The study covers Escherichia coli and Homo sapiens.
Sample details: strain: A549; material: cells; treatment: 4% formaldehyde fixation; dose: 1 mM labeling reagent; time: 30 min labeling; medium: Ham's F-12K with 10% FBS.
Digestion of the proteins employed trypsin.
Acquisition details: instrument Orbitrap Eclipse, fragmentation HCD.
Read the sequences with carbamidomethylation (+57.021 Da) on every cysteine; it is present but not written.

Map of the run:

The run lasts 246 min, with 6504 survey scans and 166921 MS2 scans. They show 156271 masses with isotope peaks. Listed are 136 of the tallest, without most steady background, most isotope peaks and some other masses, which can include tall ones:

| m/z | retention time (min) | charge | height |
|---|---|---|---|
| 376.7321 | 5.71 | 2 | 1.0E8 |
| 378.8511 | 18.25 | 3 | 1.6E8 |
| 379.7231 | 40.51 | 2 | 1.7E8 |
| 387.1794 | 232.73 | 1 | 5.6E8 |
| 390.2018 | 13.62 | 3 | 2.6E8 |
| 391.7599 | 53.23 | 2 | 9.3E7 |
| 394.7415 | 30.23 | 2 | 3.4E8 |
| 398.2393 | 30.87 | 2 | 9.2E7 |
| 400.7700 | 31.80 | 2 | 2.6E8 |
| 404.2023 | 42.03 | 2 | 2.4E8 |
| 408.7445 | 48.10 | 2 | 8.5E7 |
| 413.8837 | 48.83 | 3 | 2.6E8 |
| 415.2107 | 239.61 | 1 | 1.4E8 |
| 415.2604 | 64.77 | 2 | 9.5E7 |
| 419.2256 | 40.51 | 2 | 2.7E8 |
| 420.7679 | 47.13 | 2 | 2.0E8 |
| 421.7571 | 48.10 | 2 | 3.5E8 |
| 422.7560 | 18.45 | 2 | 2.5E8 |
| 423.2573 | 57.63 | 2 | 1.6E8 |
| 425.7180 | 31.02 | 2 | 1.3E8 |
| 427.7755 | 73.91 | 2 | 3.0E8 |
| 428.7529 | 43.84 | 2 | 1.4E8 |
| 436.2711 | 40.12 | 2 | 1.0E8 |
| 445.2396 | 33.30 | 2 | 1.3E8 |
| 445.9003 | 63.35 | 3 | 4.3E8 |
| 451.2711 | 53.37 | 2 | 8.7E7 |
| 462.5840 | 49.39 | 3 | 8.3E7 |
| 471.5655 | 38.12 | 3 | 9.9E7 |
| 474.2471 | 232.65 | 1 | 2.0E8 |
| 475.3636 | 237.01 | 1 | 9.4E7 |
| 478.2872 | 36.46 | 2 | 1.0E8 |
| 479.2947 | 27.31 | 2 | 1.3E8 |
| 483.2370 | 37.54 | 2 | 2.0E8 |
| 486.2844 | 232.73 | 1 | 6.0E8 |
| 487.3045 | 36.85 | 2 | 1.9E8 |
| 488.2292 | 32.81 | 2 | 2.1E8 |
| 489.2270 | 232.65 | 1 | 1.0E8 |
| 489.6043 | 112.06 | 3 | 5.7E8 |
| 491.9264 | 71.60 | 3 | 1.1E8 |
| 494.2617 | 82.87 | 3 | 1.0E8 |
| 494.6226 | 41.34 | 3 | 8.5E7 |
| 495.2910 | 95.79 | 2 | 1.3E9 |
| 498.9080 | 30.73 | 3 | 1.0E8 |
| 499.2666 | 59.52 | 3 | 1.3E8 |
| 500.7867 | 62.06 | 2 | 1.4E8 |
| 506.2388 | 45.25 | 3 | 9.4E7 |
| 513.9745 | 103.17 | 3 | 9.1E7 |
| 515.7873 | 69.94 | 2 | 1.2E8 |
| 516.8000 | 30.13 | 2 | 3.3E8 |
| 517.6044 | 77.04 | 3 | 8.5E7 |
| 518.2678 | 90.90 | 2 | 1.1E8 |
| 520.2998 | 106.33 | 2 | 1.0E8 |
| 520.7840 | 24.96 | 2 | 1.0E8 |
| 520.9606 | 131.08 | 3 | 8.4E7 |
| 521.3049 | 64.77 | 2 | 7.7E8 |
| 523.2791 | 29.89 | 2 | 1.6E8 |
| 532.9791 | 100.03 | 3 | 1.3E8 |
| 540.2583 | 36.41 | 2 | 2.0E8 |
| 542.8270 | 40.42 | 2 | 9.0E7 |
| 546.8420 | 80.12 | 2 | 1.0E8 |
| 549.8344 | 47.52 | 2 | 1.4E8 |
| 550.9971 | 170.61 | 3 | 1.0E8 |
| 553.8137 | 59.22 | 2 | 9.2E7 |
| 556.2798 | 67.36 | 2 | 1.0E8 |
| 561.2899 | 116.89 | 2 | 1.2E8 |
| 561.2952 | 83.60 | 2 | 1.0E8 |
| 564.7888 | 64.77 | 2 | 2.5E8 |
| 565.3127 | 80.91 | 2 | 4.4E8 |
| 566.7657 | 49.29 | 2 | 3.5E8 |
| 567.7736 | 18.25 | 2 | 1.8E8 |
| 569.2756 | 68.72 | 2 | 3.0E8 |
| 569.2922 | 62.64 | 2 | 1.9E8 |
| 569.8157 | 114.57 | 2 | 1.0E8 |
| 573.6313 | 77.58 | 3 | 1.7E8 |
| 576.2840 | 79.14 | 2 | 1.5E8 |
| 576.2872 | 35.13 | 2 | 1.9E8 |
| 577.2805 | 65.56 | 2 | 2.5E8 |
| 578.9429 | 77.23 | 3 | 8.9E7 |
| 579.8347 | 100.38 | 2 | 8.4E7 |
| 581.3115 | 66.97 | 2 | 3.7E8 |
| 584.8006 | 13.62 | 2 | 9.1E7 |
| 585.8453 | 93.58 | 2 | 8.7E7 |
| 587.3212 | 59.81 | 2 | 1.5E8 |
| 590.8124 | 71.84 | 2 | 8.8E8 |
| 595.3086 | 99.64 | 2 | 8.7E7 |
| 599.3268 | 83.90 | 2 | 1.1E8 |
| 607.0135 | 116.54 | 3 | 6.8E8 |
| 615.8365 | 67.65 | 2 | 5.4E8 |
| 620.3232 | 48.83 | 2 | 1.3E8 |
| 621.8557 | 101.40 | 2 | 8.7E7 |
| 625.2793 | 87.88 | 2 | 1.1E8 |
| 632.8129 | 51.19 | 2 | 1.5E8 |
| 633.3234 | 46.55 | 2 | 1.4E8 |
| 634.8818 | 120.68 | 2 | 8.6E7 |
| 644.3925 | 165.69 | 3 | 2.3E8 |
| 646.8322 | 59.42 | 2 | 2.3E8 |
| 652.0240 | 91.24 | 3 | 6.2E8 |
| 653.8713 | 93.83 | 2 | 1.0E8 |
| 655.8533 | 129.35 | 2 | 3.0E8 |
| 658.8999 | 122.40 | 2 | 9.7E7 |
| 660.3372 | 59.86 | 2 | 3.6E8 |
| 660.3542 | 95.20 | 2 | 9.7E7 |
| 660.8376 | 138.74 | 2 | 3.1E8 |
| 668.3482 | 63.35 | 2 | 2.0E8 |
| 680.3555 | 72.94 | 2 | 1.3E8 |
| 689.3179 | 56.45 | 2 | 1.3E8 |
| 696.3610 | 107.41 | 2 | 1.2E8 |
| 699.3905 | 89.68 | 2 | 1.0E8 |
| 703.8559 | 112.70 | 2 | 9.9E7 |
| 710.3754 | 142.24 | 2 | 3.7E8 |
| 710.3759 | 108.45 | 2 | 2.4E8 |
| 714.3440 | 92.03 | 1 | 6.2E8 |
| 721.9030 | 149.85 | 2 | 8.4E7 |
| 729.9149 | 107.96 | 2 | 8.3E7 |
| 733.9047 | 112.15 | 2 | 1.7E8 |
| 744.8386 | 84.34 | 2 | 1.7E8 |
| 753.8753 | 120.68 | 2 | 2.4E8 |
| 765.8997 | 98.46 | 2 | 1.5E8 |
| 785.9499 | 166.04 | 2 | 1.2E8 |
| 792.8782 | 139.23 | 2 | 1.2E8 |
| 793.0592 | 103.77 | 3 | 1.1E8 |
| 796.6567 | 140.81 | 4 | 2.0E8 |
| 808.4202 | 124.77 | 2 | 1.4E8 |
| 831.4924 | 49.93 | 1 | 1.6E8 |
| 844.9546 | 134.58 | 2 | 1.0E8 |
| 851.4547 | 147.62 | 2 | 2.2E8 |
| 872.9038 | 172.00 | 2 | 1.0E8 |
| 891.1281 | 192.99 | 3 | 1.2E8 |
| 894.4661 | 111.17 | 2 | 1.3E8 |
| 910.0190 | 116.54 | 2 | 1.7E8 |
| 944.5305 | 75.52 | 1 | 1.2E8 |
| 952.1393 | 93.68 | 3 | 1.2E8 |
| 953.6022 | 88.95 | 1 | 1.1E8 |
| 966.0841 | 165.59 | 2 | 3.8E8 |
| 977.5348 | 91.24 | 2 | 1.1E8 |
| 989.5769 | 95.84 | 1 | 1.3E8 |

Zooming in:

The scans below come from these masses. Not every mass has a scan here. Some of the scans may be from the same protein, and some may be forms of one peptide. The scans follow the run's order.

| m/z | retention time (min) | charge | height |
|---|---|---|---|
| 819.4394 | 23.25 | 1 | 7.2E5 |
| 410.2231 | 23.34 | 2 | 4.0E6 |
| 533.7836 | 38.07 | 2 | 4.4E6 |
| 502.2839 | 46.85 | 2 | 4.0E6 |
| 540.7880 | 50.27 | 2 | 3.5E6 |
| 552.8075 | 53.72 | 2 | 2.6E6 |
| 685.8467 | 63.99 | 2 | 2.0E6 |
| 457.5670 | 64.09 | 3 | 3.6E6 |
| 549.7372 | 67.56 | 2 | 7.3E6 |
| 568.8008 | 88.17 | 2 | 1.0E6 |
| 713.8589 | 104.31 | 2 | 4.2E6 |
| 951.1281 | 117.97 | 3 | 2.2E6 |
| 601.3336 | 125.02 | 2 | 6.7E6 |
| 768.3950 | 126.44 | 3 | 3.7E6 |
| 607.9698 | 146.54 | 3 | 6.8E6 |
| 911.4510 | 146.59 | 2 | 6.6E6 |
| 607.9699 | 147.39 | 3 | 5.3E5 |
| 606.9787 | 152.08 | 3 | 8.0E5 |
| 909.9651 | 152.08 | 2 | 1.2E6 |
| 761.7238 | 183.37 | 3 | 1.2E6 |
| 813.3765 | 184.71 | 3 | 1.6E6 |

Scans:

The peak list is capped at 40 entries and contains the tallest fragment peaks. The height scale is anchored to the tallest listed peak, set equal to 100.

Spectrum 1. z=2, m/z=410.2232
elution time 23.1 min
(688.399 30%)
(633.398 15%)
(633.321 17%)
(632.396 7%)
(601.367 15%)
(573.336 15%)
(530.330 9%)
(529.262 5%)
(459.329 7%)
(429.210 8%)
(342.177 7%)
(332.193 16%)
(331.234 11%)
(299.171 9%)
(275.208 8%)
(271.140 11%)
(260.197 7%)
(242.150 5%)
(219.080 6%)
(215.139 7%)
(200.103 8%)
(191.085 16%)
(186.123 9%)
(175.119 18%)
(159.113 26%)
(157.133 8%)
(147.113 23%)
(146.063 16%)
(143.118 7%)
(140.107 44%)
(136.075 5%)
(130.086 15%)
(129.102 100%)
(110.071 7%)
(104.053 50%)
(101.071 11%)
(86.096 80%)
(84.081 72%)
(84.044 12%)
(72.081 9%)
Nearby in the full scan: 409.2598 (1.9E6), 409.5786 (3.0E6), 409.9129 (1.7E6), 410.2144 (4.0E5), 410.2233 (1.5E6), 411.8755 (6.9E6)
Peaks accounted for:
ion	m/z
y1 +K	147.113
y2 +L	260.197
y3 +A	331.234
y5 +AQ	530.330
y6 +A	601.367
y7 +S	688.399
b2 +MS	219.080
y1-H2O	129.102
y1-NH3	130.086
a2	191.085
internal AAQ	271.140
internal AAQA	342.177
imm. Q-NH3	84.044
imm. K-NH3	84.081
imm. L/I	86.096
imm. Q	101.071
imm. M	104.053
Assignment: MSAAQALK [almost certain]
Protein: Plectin (PLEC, Q15149)

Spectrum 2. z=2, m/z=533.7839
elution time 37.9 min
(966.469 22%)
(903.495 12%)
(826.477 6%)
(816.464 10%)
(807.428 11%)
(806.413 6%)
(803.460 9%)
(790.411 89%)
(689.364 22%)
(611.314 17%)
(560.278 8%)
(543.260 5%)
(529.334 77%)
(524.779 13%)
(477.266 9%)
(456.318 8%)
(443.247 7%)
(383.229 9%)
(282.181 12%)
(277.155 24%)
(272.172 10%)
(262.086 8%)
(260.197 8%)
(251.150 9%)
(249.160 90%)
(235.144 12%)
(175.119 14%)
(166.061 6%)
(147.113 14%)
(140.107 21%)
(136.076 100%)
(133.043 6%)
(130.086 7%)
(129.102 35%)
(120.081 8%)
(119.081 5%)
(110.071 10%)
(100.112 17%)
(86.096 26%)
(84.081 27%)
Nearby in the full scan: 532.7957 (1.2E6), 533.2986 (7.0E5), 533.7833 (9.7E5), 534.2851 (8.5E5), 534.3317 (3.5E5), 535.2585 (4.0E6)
Peaks accounted for:
ion	m/z
y1 +K	147.113
y4 +PK[Propionyl]T	529.334
y5 +C	689.364
y6 +T	790.411
y7 +L	903.495
b2 +YL	277.155
y1-H2O	129.102
y1-NH3	130.086
y7-H2O++	443.247
a2	249.160
precursor-H2O++	524.779
internal TC	262.086
internal PK[Propionyl]	282.181
internal PK[Propionyl]T	383.229
internal TCPK[Propionyl]	543.260
imm. K-NH3	84.081
imm. L/I	86.096
imm. C(cam)	133.043
imm. Y	136.076
Assignment: YLTCPK[Propionyl]TK [highly likely]
Protein: Plectin (PLEC, Q15149)

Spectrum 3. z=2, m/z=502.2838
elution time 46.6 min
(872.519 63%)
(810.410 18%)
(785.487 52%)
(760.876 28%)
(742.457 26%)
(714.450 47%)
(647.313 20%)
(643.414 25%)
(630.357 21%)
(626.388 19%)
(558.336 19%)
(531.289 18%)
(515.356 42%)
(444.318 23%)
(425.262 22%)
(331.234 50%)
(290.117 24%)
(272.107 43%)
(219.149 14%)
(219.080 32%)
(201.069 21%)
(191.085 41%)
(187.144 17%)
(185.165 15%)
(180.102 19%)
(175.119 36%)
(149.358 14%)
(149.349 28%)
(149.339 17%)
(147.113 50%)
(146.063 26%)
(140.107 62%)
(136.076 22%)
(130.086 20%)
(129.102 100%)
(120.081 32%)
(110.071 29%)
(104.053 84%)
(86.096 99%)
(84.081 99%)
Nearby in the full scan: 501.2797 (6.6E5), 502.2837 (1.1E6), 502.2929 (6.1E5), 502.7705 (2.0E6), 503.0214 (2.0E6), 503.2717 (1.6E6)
Compared with scan 1, this peptide measures about 184.12 Da heavier. Shared peaks include scan 1's b2 and y1. Shifted by that mass: that scan's y2 to 444.318 (y3 here), y3 to 515.356 (y4 here), y5 to 714.450 (y6 here), y6 to 785.487 (y7 here), y7 to 872.519 (y8 here).
Peaks accounted for:
ion	m/z
y1 +K	147.113
y2 +K[Propionyl]	331.234
y3 +L	444.318
y4 +A	515.356
y5 +Q	643.414
y6 +A	714.450
y7 +A	785.487
y8 +S	872.519
b2 +MS	219.080
b3 +A	290.117
y1-H2O	129.102
y1-NH3	130.086
y5-NH3	626.388
b2-H2O	201.069
b3-H2O	272.107
a2	191.085
imm. K-NH3	84.081
imm. L/I	86.096
imm. M	104.053
Assignment: MSAAQALK[Propionyl]K [highly likely]
Protein: Plectin (PLEC, Q15149)

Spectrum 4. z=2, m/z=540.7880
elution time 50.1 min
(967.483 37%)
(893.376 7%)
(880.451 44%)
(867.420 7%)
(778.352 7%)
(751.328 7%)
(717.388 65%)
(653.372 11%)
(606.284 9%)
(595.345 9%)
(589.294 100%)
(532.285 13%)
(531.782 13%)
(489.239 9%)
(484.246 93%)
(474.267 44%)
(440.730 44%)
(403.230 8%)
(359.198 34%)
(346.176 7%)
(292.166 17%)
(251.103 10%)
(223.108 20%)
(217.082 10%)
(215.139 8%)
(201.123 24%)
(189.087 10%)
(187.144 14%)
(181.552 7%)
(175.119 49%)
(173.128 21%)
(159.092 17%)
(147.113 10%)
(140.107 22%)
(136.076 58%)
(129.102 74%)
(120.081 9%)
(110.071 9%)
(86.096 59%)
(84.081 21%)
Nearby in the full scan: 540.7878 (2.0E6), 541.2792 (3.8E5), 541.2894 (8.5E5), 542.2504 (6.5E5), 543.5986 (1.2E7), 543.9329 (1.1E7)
Peaks accounted for:
ion	m/z
y1 +R	175.119
y3 +LD	403.230
y4 +A	474.267
y5 +D	589.294
y6 +K	717.388
y6++	359.198
y7 +Y	880.451
y7++	440.730
y8 +S	967.483
y8++	484.246
b2 +IS	201.123
b3-H2O	346.176
a2	173.128
precursor-H2O++	531.782
internal SY-CO	223.108
internal SY	251.103
internal YK	292.166
imm. K-NH3	84.081
imm. L/I	86.096
imm. Y	136.076
precursor-H2O++ isotope	532.285
Assignment: ISYKDALDR [almost certain]
Protein: Plectin (PLEC, Q15149)

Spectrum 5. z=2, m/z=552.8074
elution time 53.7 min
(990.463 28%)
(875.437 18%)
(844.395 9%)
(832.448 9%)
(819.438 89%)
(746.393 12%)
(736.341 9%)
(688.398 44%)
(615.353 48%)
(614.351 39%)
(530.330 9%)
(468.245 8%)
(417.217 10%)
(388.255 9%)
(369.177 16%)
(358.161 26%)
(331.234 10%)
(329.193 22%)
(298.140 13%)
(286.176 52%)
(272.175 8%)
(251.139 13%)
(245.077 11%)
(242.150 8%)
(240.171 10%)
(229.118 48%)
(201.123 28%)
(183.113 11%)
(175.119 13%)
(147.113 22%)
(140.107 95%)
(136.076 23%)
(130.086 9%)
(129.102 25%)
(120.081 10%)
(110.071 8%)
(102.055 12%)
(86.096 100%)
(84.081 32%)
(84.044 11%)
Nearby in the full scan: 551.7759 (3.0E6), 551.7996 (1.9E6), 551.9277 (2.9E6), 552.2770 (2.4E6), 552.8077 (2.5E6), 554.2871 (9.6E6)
Compared with scan 1, the neutral mass is about 285.17 Da heavier. Recurring here: scan 1's y1, y3, y5 and y7.
Peaks accounted for:
ion	m/z
y1 +K	147.113
y3 +AL	331.234
y5 +AQ	530.330
y7 +SA	688.398
y8 +M	819.438
b2 +TK[Propionyl]	286.176
b3 +M	417.217
y1-H2O	129.102
y1-NH3	130.086
imm. Q-NH3	84.044
imm. K-NH3	84.081
imm. L/I	86.096
Assignment: TK[Propionyl]MSAAQALK [highly likely]
Protein: Plectin (PLEC, Q15149)

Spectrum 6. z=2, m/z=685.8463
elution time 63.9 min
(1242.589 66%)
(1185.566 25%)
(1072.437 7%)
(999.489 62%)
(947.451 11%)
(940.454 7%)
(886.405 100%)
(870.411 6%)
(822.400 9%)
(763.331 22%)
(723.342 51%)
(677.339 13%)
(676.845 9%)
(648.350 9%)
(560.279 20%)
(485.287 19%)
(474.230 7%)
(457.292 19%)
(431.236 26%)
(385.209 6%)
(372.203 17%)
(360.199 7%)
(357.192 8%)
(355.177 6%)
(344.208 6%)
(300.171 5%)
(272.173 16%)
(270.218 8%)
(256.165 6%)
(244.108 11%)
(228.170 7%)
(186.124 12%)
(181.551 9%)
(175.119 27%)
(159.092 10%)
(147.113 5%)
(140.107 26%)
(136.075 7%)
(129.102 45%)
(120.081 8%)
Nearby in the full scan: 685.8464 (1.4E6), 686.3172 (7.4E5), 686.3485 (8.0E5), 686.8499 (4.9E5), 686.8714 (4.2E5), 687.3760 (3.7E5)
Peaks accounted for:
ion	m/z
y1 +R	175.119
y3 +GQ	360.199
y4 +A	431.236
y5 +E	560.279
y6 +Y	723.342
y7 +Y	886.405
y8 +L	999.489
y9 +W	1185.566
y10 +G	1242.589
b2 +KG	186.124
b3 +W	372.203
b4 +L	485.287
b5 +Y	648.350
b7 +YE	940.454
b3-NH3	355.177
a3	344.208
a4	457.292
precursor-H2O++	676.845
precursor-NH3++	677.339
internal GW	244.108
internal WL-CO	272.173
internal WL	300.171
internal GWL	357.192
imm. Y	136.075
imm. W	159.092
Assignment: KGWLYYEAGQR [almost certain]
Protein: Plectin (PLEC, Q15149)

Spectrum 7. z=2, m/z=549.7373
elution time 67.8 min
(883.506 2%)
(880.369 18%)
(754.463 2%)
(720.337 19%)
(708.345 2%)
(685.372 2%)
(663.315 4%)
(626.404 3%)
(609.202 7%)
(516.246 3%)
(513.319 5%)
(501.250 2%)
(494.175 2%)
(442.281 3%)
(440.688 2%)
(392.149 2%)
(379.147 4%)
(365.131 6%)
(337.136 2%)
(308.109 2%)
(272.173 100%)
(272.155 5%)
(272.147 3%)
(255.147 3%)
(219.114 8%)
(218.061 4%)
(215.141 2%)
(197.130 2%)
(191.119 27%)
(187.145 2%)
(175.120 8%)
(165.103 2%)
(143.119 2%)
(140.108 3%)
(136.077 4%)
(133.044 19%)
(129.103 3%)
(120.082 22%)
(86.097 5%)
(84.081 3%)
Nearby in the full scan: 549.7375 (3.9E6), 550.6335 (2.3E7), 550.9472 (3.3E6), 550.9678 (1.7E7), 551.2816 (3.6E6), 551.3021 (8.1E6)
Peaks accounted for:
ion	m/z
y1 +R	175.120
y2 +P	272.173
y4 +ED	516.246
y5 +F	663.315
y6 +G	720.337
y7 +C	880.369
y7++	440.688
b2 +AF	219.114
b3 +C	379.147
y2-NH3	255.147
a2	191.119
internal CG	218.061
internal FC	308.109
internal FCG	365.131
internal FED	392.149
internal CGFE	494.175
imm. F	120.082
imm. C(cam)	133.044
Assignment: AFCGFEDPR [almost certain]
Protein: Plectin (PLEC, Q15149)
Probably mixed in: LTEQLAGPLR [z=2] - b2 215.141, y4 442.281, y5 513.319, y6 626.404, y7 754.463, y8 883.506

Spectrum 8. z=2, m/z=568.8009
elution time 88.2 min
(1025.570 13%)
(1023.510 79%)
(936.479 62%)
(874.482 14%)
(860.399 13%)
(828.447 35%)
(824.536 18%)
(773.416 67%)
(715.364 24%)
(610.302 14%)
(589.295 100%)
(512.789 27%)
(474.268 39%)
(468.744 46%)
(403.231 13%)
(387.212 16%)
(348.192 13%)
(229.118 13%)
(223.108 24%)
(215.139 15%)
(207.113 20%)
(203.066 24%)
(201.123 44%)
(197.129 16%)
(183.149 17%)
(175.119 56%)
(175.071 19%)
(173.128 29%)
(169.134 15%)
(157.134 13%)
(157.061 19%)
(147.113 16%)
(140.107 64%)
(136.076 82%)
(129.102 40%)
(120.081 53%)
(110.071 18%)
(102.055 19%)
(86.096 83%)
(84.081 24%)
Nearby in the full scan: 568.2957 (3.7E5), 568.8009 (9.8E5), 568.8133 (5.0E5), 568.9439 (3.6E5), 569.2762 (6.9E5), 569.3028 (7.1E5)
Relative to scan 4, the neutral mass is about 56.03 Da heavier. Shared peaks include that scan's b2, y1, y3, y4 and y5. Shifted by that mass, divided by the ion's charge: scan 4's y6 to 773.416, y6++ to 387.212, y7 to 936.479, y7++ to 468.744, y8 to 1023.510.
Peaks accounted for:
ion	m/z
y1 +R	175.119
y3 +LD	403.231
y4 +A	474.268
y5 +D	589.295
y6 +K[Propionyl]	773.416
y6++	387.212
y7 +Y	936.479
y7++	468.744
y8 +S	1023.510
b2 +IS	201.123
a2	173.128
internal LD	229.118
internal YK[Propionyl]	348.192
imm. L/I	86.096
imm. Y	136.076
Assignment: ISYK[Propionyl]DALDR [highly likely]
Protein: Plectin (PLEC, Q15149)

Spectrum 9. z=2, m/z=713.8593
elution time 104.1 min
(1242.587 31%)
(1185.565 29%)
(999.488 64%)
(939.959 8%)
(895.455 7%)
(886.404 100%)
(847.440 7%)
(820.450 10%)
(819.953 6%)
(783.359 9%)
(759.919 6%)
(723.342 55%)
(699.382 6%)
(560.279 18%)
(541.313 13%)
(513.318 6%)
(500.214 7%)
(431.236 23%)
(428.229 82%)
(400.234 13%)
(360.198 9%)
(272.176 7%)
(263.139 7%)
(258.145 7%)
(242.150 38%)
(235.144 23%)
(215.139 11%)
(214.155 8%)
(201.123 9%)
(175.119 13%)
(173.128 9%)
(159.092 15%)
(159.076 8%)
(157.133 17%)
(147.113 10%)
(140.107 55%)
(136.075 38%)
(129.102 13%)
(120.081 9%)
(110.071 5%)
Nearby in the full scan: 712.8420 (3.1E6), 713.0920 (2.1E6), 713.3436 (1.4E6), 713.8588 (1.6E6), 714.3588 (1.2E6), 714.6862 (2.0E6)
Relative to scan 6, the neutral mass is about 56.03 Da heavier. The peaks in common include that scan's y3, y4, y5, y6, y7, y8, y9 and y10. Shifted by that mass: that scan's b2 to 242.150, b3 to 428.229, b4 to 541.313.
Peaks accounted for:
ion	m/z
y1 +R	175.119
y3 +GQ	360.198
y4 +A	431.236
y5 +E	560.279
y6 +Y	723.342
y7 +Y	886.404
y8 +L	999.488
y9 +W	1185.565
y10 +G	1242.587
b2 +K[Propionyl]G	242.150
b3 +W	428.229
b4 +L	541.313
a1	157.133
a2	214.155
a3	400.234
a4	513.318
imm. Y	136.075
imm. W	159.092
Assignment: K[Propionyl]GWLYYEAGQR [highly likely]
Protein: Plectin (PLEC, Q15149)

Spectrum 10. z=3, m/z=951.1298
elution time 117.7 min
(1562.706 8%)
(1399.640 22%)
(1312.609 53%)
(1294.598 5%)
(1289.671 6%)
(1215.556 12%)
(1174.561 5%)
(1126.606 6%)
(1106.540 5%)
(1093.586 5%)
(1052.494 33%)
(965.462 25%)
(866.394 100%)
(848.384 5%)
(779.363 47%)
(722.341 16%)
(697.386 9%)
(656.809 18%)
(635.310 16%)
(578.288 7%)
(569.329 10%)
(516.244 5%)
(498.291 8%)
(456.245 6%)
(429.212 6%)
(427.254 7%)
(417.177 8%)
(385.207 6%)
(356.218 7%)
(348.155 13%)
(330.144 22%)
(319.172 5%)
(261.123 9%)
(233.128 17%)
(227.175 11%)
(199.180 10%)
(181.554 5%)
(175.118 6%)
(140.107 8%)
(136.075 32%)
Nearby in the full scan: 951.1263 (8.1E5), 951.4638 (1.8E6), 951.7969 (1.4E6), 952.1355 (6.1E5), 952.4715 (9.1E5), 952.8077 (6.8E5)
Peaks accounted for:
ion	m/z
y1 +R	175.118
y3 +GS	319.172
y6 +STA	578.288
y7 +G	635.310
y8 +S	722.341
y9 +G	779.363
y10 +S	866.394
y11 +V	965.462
y12 +S	1052.494
y13 +Y	1215.556
y14 +P	1312.609
y14++	656.809
y15 +S	1399.640
y16 +Y	1562.706
b2 +LL	227.175
b3 +E	356.218
b4 +A	427.254
b5 +A	498.291
b6 +A	569.329
b7 +Q	697.386
b11	1126.606
b12 +Y	1289.671
y10-H2O	848.384
y14-H2O	1294.598
a2	199.180
internal PY-CO	233.128
internal PY	261.123
internal YSP-H2O	330.144
internal YSP	348.155
internal LEAA	385.207
imm. Y	136.075
Assignment: LLEAAAQSTK[Propionyl]GYYSPYSVSGSGSTAGSR [highly likely]
Protein: Plectin (PLEC, Q15149)

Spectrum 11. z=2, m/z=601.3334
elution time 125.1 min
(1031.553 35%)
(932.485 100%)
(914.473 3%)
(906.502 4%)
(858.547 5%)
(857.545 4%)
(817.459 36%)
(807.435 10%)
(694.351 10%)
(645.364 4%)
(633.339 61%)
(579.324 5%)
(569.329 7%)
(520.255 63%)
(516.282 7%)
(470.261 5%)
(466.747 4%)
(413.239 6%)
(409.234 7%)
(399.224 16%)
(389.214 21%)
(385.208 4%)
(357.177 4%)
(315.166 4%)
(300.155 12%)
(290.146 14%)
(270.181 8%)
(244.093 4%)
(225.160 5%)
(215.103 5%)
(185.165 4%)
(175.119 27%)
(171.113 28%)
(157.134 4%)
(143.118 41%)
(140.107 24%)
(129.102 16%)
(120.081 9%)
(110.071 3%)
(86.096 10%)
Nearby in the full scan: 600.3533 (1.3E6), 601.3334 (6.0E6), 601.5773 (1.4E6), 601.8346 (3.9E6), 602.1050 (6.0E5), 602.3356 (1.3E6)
Peaks accounted for:
ion	m/z
y1 +R	175.119
y2 +D	290.146
y3 +V	389.214
y4 +M	520.255
y5 +I	633.339
y6 +K[Propionyl]	817.459
y6++	409.234
y7 +D	932.485
y7++	466.747
y8 +V	1031.553
y8++	516.282
b2 +GL	171.113
b3 +V	270.181
b4 +D	385.208
b5 +K[Propionyl]	569.329
y7-H2O	914.473
a2	143.118
internal VD	215.103
internal DK[Propionyl]	300.155
internal VDK[Propionyl]	399.224
internal DK[Propionyl]I	413.239
imm. L/I	86.096
Assignment: GLVDK[Propionyl]IMVDR [highly likely]
Protein: Plectin (PLEC, Q15149)

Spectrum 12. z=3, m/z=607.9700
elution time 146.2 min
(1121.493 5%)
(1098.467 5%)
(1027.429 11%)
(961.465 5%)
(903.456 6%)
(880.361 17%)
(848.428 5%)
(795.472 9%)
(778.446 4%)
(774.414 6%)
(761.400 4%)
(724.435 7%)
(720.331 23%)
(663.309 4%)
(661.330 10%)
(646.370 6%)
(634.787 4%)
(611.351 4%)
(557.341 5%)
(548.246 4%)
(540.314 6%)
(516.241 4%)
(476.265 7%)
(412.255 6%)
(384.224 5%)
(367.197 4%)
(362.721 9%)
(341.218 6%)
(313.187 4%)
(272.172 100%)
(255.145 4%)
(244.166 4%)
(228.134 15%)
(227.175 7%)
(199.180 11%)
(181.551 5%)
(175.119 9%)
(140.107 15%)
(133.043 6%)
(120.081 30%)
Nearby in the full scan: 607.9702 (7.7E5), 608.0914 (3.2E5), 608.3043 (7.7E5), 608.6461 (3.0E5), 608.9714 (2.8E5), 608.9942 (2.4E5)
Compared with scan 7, this peptide measures about 723.43 Da heavier. Recurring here: scan 7's y1, y2, y4, y5, y6 and y7.
Peaks accounted for:
ion	m/z
y1 +R	175.119
y2 +P	272.172
y4 +ED	516.241
y5 +F	663.309
y6 +G	720.331
y7 +C	880.361
y8 +F	1027.429
y9 +A	1098.467
b2 +IN	228.134
b3 +L	341.218
b4 +A	412.255
b5 +Q	540.314
b6 +K[Propionyl]	724.435
b6++	362.721
b7 +A	795.472
y2-NH3	255.145
b7-NH3	778.446
internal QK[Propionyl]	313.187
internal AQK[Propionyl]	384.224
imm. F	120.081
imm. C(cam)	133.043
Assignment: INLAQK[Propionyl]AFCGFEDPR [highly likely]
Protein: Plectin (PLEC, Q15149)

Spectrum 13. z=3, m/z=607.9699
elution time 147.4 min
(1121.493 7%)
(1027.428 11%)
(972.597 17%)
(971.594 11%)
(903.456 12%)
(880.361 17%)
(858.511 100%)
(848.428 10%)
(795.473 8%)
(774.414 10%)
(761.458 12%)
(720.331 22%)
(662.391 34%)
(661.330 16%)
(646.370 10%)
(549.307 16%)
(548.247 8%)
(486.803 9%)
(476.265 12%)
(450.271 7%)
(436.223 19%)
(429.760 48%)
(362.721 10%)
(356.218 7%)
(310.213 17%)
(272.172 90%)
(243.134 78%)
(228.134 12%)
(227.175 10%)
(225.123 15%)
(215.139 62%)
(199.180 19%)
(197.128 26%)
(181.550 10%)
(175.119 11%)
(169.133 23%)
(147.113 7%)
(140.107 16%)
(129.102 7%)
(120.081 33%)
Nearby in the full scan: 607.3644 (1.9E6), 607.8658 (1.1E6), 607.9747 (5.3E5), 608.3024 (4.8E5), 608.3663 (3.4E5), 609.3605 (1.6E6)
The same precursor as scan 12. Recurring here: that scan's b2, b6++, b7, y1, y2, y6, y7 and y8.
Peaks accounted for:
ion	m/z
y1 +R	175.119
y2 +P	272.172
y6	720.331
y7 +C	880.361
y8 +F	1027.428
b2 +IN	228.134
b6++	362.721
b7 +A	795.473
imm. F	120.081
Assignment: INLAQK[Propionyl]AFCGFEDPR [highly likely]
Protein: Plectin (PLEC, Q15149)

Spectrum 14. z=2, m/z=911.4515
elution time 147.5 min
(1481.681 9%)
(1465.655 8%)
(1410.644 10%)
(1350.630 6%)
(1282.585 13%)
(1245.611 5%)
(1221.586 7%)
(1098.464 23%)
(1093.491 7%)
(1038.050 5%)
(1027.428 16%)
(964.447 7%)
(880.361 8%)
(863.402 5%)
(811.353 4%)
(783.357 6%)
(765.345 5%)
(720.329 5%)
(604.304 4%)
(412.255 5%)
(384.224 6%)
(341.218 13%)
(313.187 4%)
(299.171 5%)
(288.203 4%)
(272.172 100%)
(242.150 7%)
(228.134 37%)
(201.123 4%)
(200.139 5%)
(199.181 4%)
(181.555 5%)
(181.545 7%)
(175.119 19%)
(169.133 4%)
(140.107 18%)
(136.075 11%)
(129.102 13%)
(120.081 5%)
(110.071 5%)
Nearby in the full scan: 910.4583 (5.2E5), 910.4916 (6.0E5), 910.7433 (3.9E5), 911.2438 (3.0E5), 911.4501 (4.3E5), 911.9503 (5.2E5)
The same neutral mass as scan 12, at another charge. Recurring here: that scan's b3, b4, y1, y2, y6, y7, y8 and y9.
Peaks accounted for:
ion	m/z
y1 +R	175.119
y2 +P	272.172
y6	720.329
y7 +C	880.361
y8 +F	1027.428
y9 +A	1098.464
y10 +K[Propionyl]	1282.585
y11 +Q	1410.644
y12 +A	1481.681
b2 +IN	228.134
b3 +L	341.218
b4 +A	412.255
a2	200.139
internal NLA	299.171
internal QK[Propionyl]	313.187
internal AQK[Propionyl]	384.224
imm. F	120.081
Assignment: INLAQK[Propionyl]AFCGFEDPR [highly likely]
Protein: Plectin (PLEC, Q15149)

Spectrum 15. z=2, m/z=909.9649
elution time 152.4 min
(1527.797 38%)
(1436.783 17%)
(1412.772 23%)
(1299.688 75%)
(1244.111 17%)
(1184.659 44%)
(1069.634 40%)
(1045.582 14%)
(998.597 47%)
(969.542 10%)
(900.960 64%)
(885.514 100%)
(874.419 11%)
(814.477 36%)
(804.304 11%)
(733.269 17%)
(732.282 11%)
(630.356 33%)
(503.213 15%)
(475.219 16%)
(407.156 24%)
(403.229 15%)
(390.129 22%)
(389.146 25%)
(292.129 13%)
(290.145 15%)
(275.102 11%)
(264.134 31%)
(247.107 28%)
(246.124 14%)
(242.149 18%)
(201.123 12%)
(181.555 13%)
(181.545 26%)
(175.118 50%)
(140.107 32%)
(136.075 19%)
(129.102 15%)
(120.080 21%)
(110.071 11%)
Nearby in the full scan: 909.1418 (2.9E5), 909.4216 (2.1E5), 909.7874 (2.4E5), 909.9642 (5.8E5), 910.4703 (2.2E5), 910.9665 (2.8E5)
Peaks accounted for:
ion	m/z
y1 +R	175.118
y2 +D	290.145
y3 +I	403.229
y5 +NL	630.356
y6 +K[Propionyl]	814.477
y7 +A	885.514
y8 +I	998.597
y9 +A	1069.634
y10 +D	1184.659
y11 +D	1299.688
y12 +I	1412.772
y13 +D	1527.797
b2 +QY	292.129
b3 +D	407.156
b2-NH3	275.102
b3-H2O	389.146
b3-NH3	390.129
b4-NH3	503.213
b6-H2O	732.282
b6-NH3	733.269
b7-NH3	804.304
a2	264.134
precursor-H2O++	900.960
imm. Y	136.075
Assignment: QYDIDDAIAK[Propionyl]NLIDR [highly likely]
Protein: Plectin (PLEC, Q15149)

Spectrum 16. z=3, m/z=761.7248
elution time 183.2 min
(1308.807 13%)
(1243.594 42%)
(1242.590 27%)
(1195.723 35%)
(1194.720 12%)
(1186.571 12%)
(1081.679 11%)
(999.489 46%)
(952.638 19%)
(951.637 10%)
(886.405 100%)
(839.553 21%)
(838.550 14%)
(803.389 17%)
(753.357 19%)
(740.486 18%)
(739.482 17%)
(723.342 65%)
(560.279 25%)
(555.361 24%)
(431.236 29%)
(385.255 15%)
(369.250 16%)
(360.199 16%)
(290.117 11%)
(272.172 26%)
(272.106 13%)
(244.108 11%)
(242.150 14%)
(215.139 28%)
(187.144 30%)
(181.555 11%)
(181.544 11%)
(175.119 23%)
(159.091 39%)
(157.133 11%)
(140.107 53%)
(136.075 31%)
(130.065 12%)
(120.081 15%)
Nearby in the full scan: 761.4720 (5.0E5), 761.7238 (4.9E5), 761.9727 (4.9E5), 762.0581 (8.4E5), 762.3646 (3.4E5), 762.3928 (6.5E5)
Relative to scan 9, the neutral mass is about 856.45 Da heavier. The peaks in common include scan 9's y1, y3, y4, y5, y6, y7, y8 and y10.
Peaks accounted for:
ion	m/z
y1 +R	175.119
y3 +GQ	360.199
y4 +A	431.236
y5 +E	560.279
y6 +Y	723.342
y7 +Y	886.405
y8 +L	999.489
y10 +GW	1242.590
b3 +MSA	290.117
b3-H2O	272.106
internal K[Propionyl]G	242.150
internal GW	244.108
internal K[Propionyl]K[Propionyl]	369.250
imm. Y	136.075
imm. W	159.091
y10 isotope	1243.594
Assignment: MSAAQALK[Propionyl]K[Propionyl]GWLYYEAGQR [highly likely]
Protein: Plectin (PLEC, Q15149)

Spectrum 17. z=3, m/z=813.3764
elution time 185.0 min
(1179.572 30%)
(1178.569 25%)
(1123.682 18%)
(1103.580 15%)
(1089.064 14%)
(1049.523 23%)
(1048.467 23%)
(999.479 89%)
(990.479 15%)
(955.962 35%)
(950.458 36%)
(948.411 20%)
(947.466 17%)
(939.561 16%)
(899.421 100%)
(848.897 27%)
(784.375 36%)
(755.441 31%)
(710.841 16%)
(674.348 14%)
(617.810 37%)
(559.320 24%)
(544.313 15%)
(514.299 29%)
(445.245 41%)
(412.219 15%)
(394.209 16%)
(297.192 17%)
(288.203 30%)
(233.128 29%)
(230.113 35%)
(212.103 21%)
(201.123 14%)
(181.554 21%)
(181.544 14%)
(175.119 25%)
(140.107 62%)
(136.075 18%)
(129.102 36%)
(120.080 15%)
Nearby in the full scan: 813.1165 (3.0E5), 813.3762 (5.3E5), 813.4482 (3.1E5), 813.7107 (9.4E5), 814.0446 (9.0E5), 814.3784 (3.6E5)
Peaks accounted for:
ion	m/z
y1 +R	175.119
y17++	948.411
y19++ +SI	1048.467
b3 +AGT	230.113
y10-H3PO4	990.479
y11-H3PO4	1103.580
y12-H3PO4++	617.810
y14-H3PO4++	710.841
y15-H3PO4++	784.375
y16-H3PO4++	848.897
y17-H3PO4++	899.421
y18-H3PO4++	955.962
y19-H3PO4++	999.479
b3-H2O	212.103
b5-H2O	412.219
internal LS	201.123
imm. F	120.080
Assignment: AGTLSITEFADMLSGNAGGFRS[Phospho]R [about even]; else AGTLSITEFADMLS[Phospho]GNAGGFRSR [less likely]
Protein: Plectin (PLEC, Q15149)

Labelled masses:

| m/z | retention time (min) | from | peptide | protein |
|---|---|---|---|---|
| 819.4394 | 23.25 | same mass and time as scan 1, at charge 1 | MSAAQALK | PLEC |
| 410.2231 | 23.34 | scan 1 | MSAAQALK | PLEC |
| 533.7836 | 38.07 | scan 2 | YLTCPK[Propionyl]TK | PLEC |
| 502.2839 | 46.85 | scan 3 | MSAAQALK[Propionyl]K | PLEC |
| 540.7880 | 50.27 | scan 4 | ISYKDALDR | PLEC |
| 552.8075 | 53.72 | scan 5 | TK[Propionyl]MSAAQALK | PLEC |
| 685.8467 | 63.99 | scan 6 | KGWLYYEAGQR | PLEC |
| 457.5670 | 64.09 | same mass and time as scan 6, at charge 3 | KGWLYYEAGQR | PLEC |
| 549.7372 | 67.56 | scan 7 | AFCGFEDPR | PLEC |
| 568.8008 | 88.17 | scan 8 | ISYK[Propionyl]DALDR | PLEC |
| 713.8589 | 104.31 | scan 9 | K[Propionyl]GWLYYEAGQR | PLEC |
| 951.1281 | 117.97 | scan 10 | LLEAAAQSTK[Propionyl]GYYSPYSVSGSGSTAGSR | PLEC |
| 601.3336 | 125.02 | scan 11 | GLVDK[Propionyl]IMVDR | PLEC |
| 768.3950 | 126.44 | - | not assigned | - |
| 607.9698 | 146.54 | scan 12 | INLAQK[Propionyl]AFCGFEDPR | PLEC |
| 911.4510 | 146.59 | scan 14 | INLAQK[Propionyl]AFCGFEDPR | PLEC |
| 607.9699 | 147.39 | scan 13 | INLAQK[Propionyl]AFCGFEDPR | PLEC |
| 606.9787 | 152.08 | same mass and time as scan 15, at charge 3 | QYDIDDAIAK[Propionyl]NLIDR | PLEC |
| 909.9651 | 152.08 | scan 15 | QYDIDDAIAK[Propionyl]NLIDR | PLEC |
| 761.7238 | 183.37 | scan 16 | MSAAQALK[Propionyl]K[Propionyl]GWLYYEAGQR | PLEC |
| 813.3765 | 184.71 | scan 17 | AGTLSITEFADMLSGNAGGFRS[Phospho]R (site uncertain) | PLEC |

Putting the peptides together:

- Scans 1, 2, 3, 4, 5, 6, 7, 8, 9, 10, 11, 12, 13, 14, 15, 16 and 17: 13 peptides of Plectin (PLEC, Q15149). These scans cover residues 4339-4353, 4361-4383, 4476-4500, 4503-4523, 4571-4578, 4581-4589 and 4600-4627 of its 4684 residues.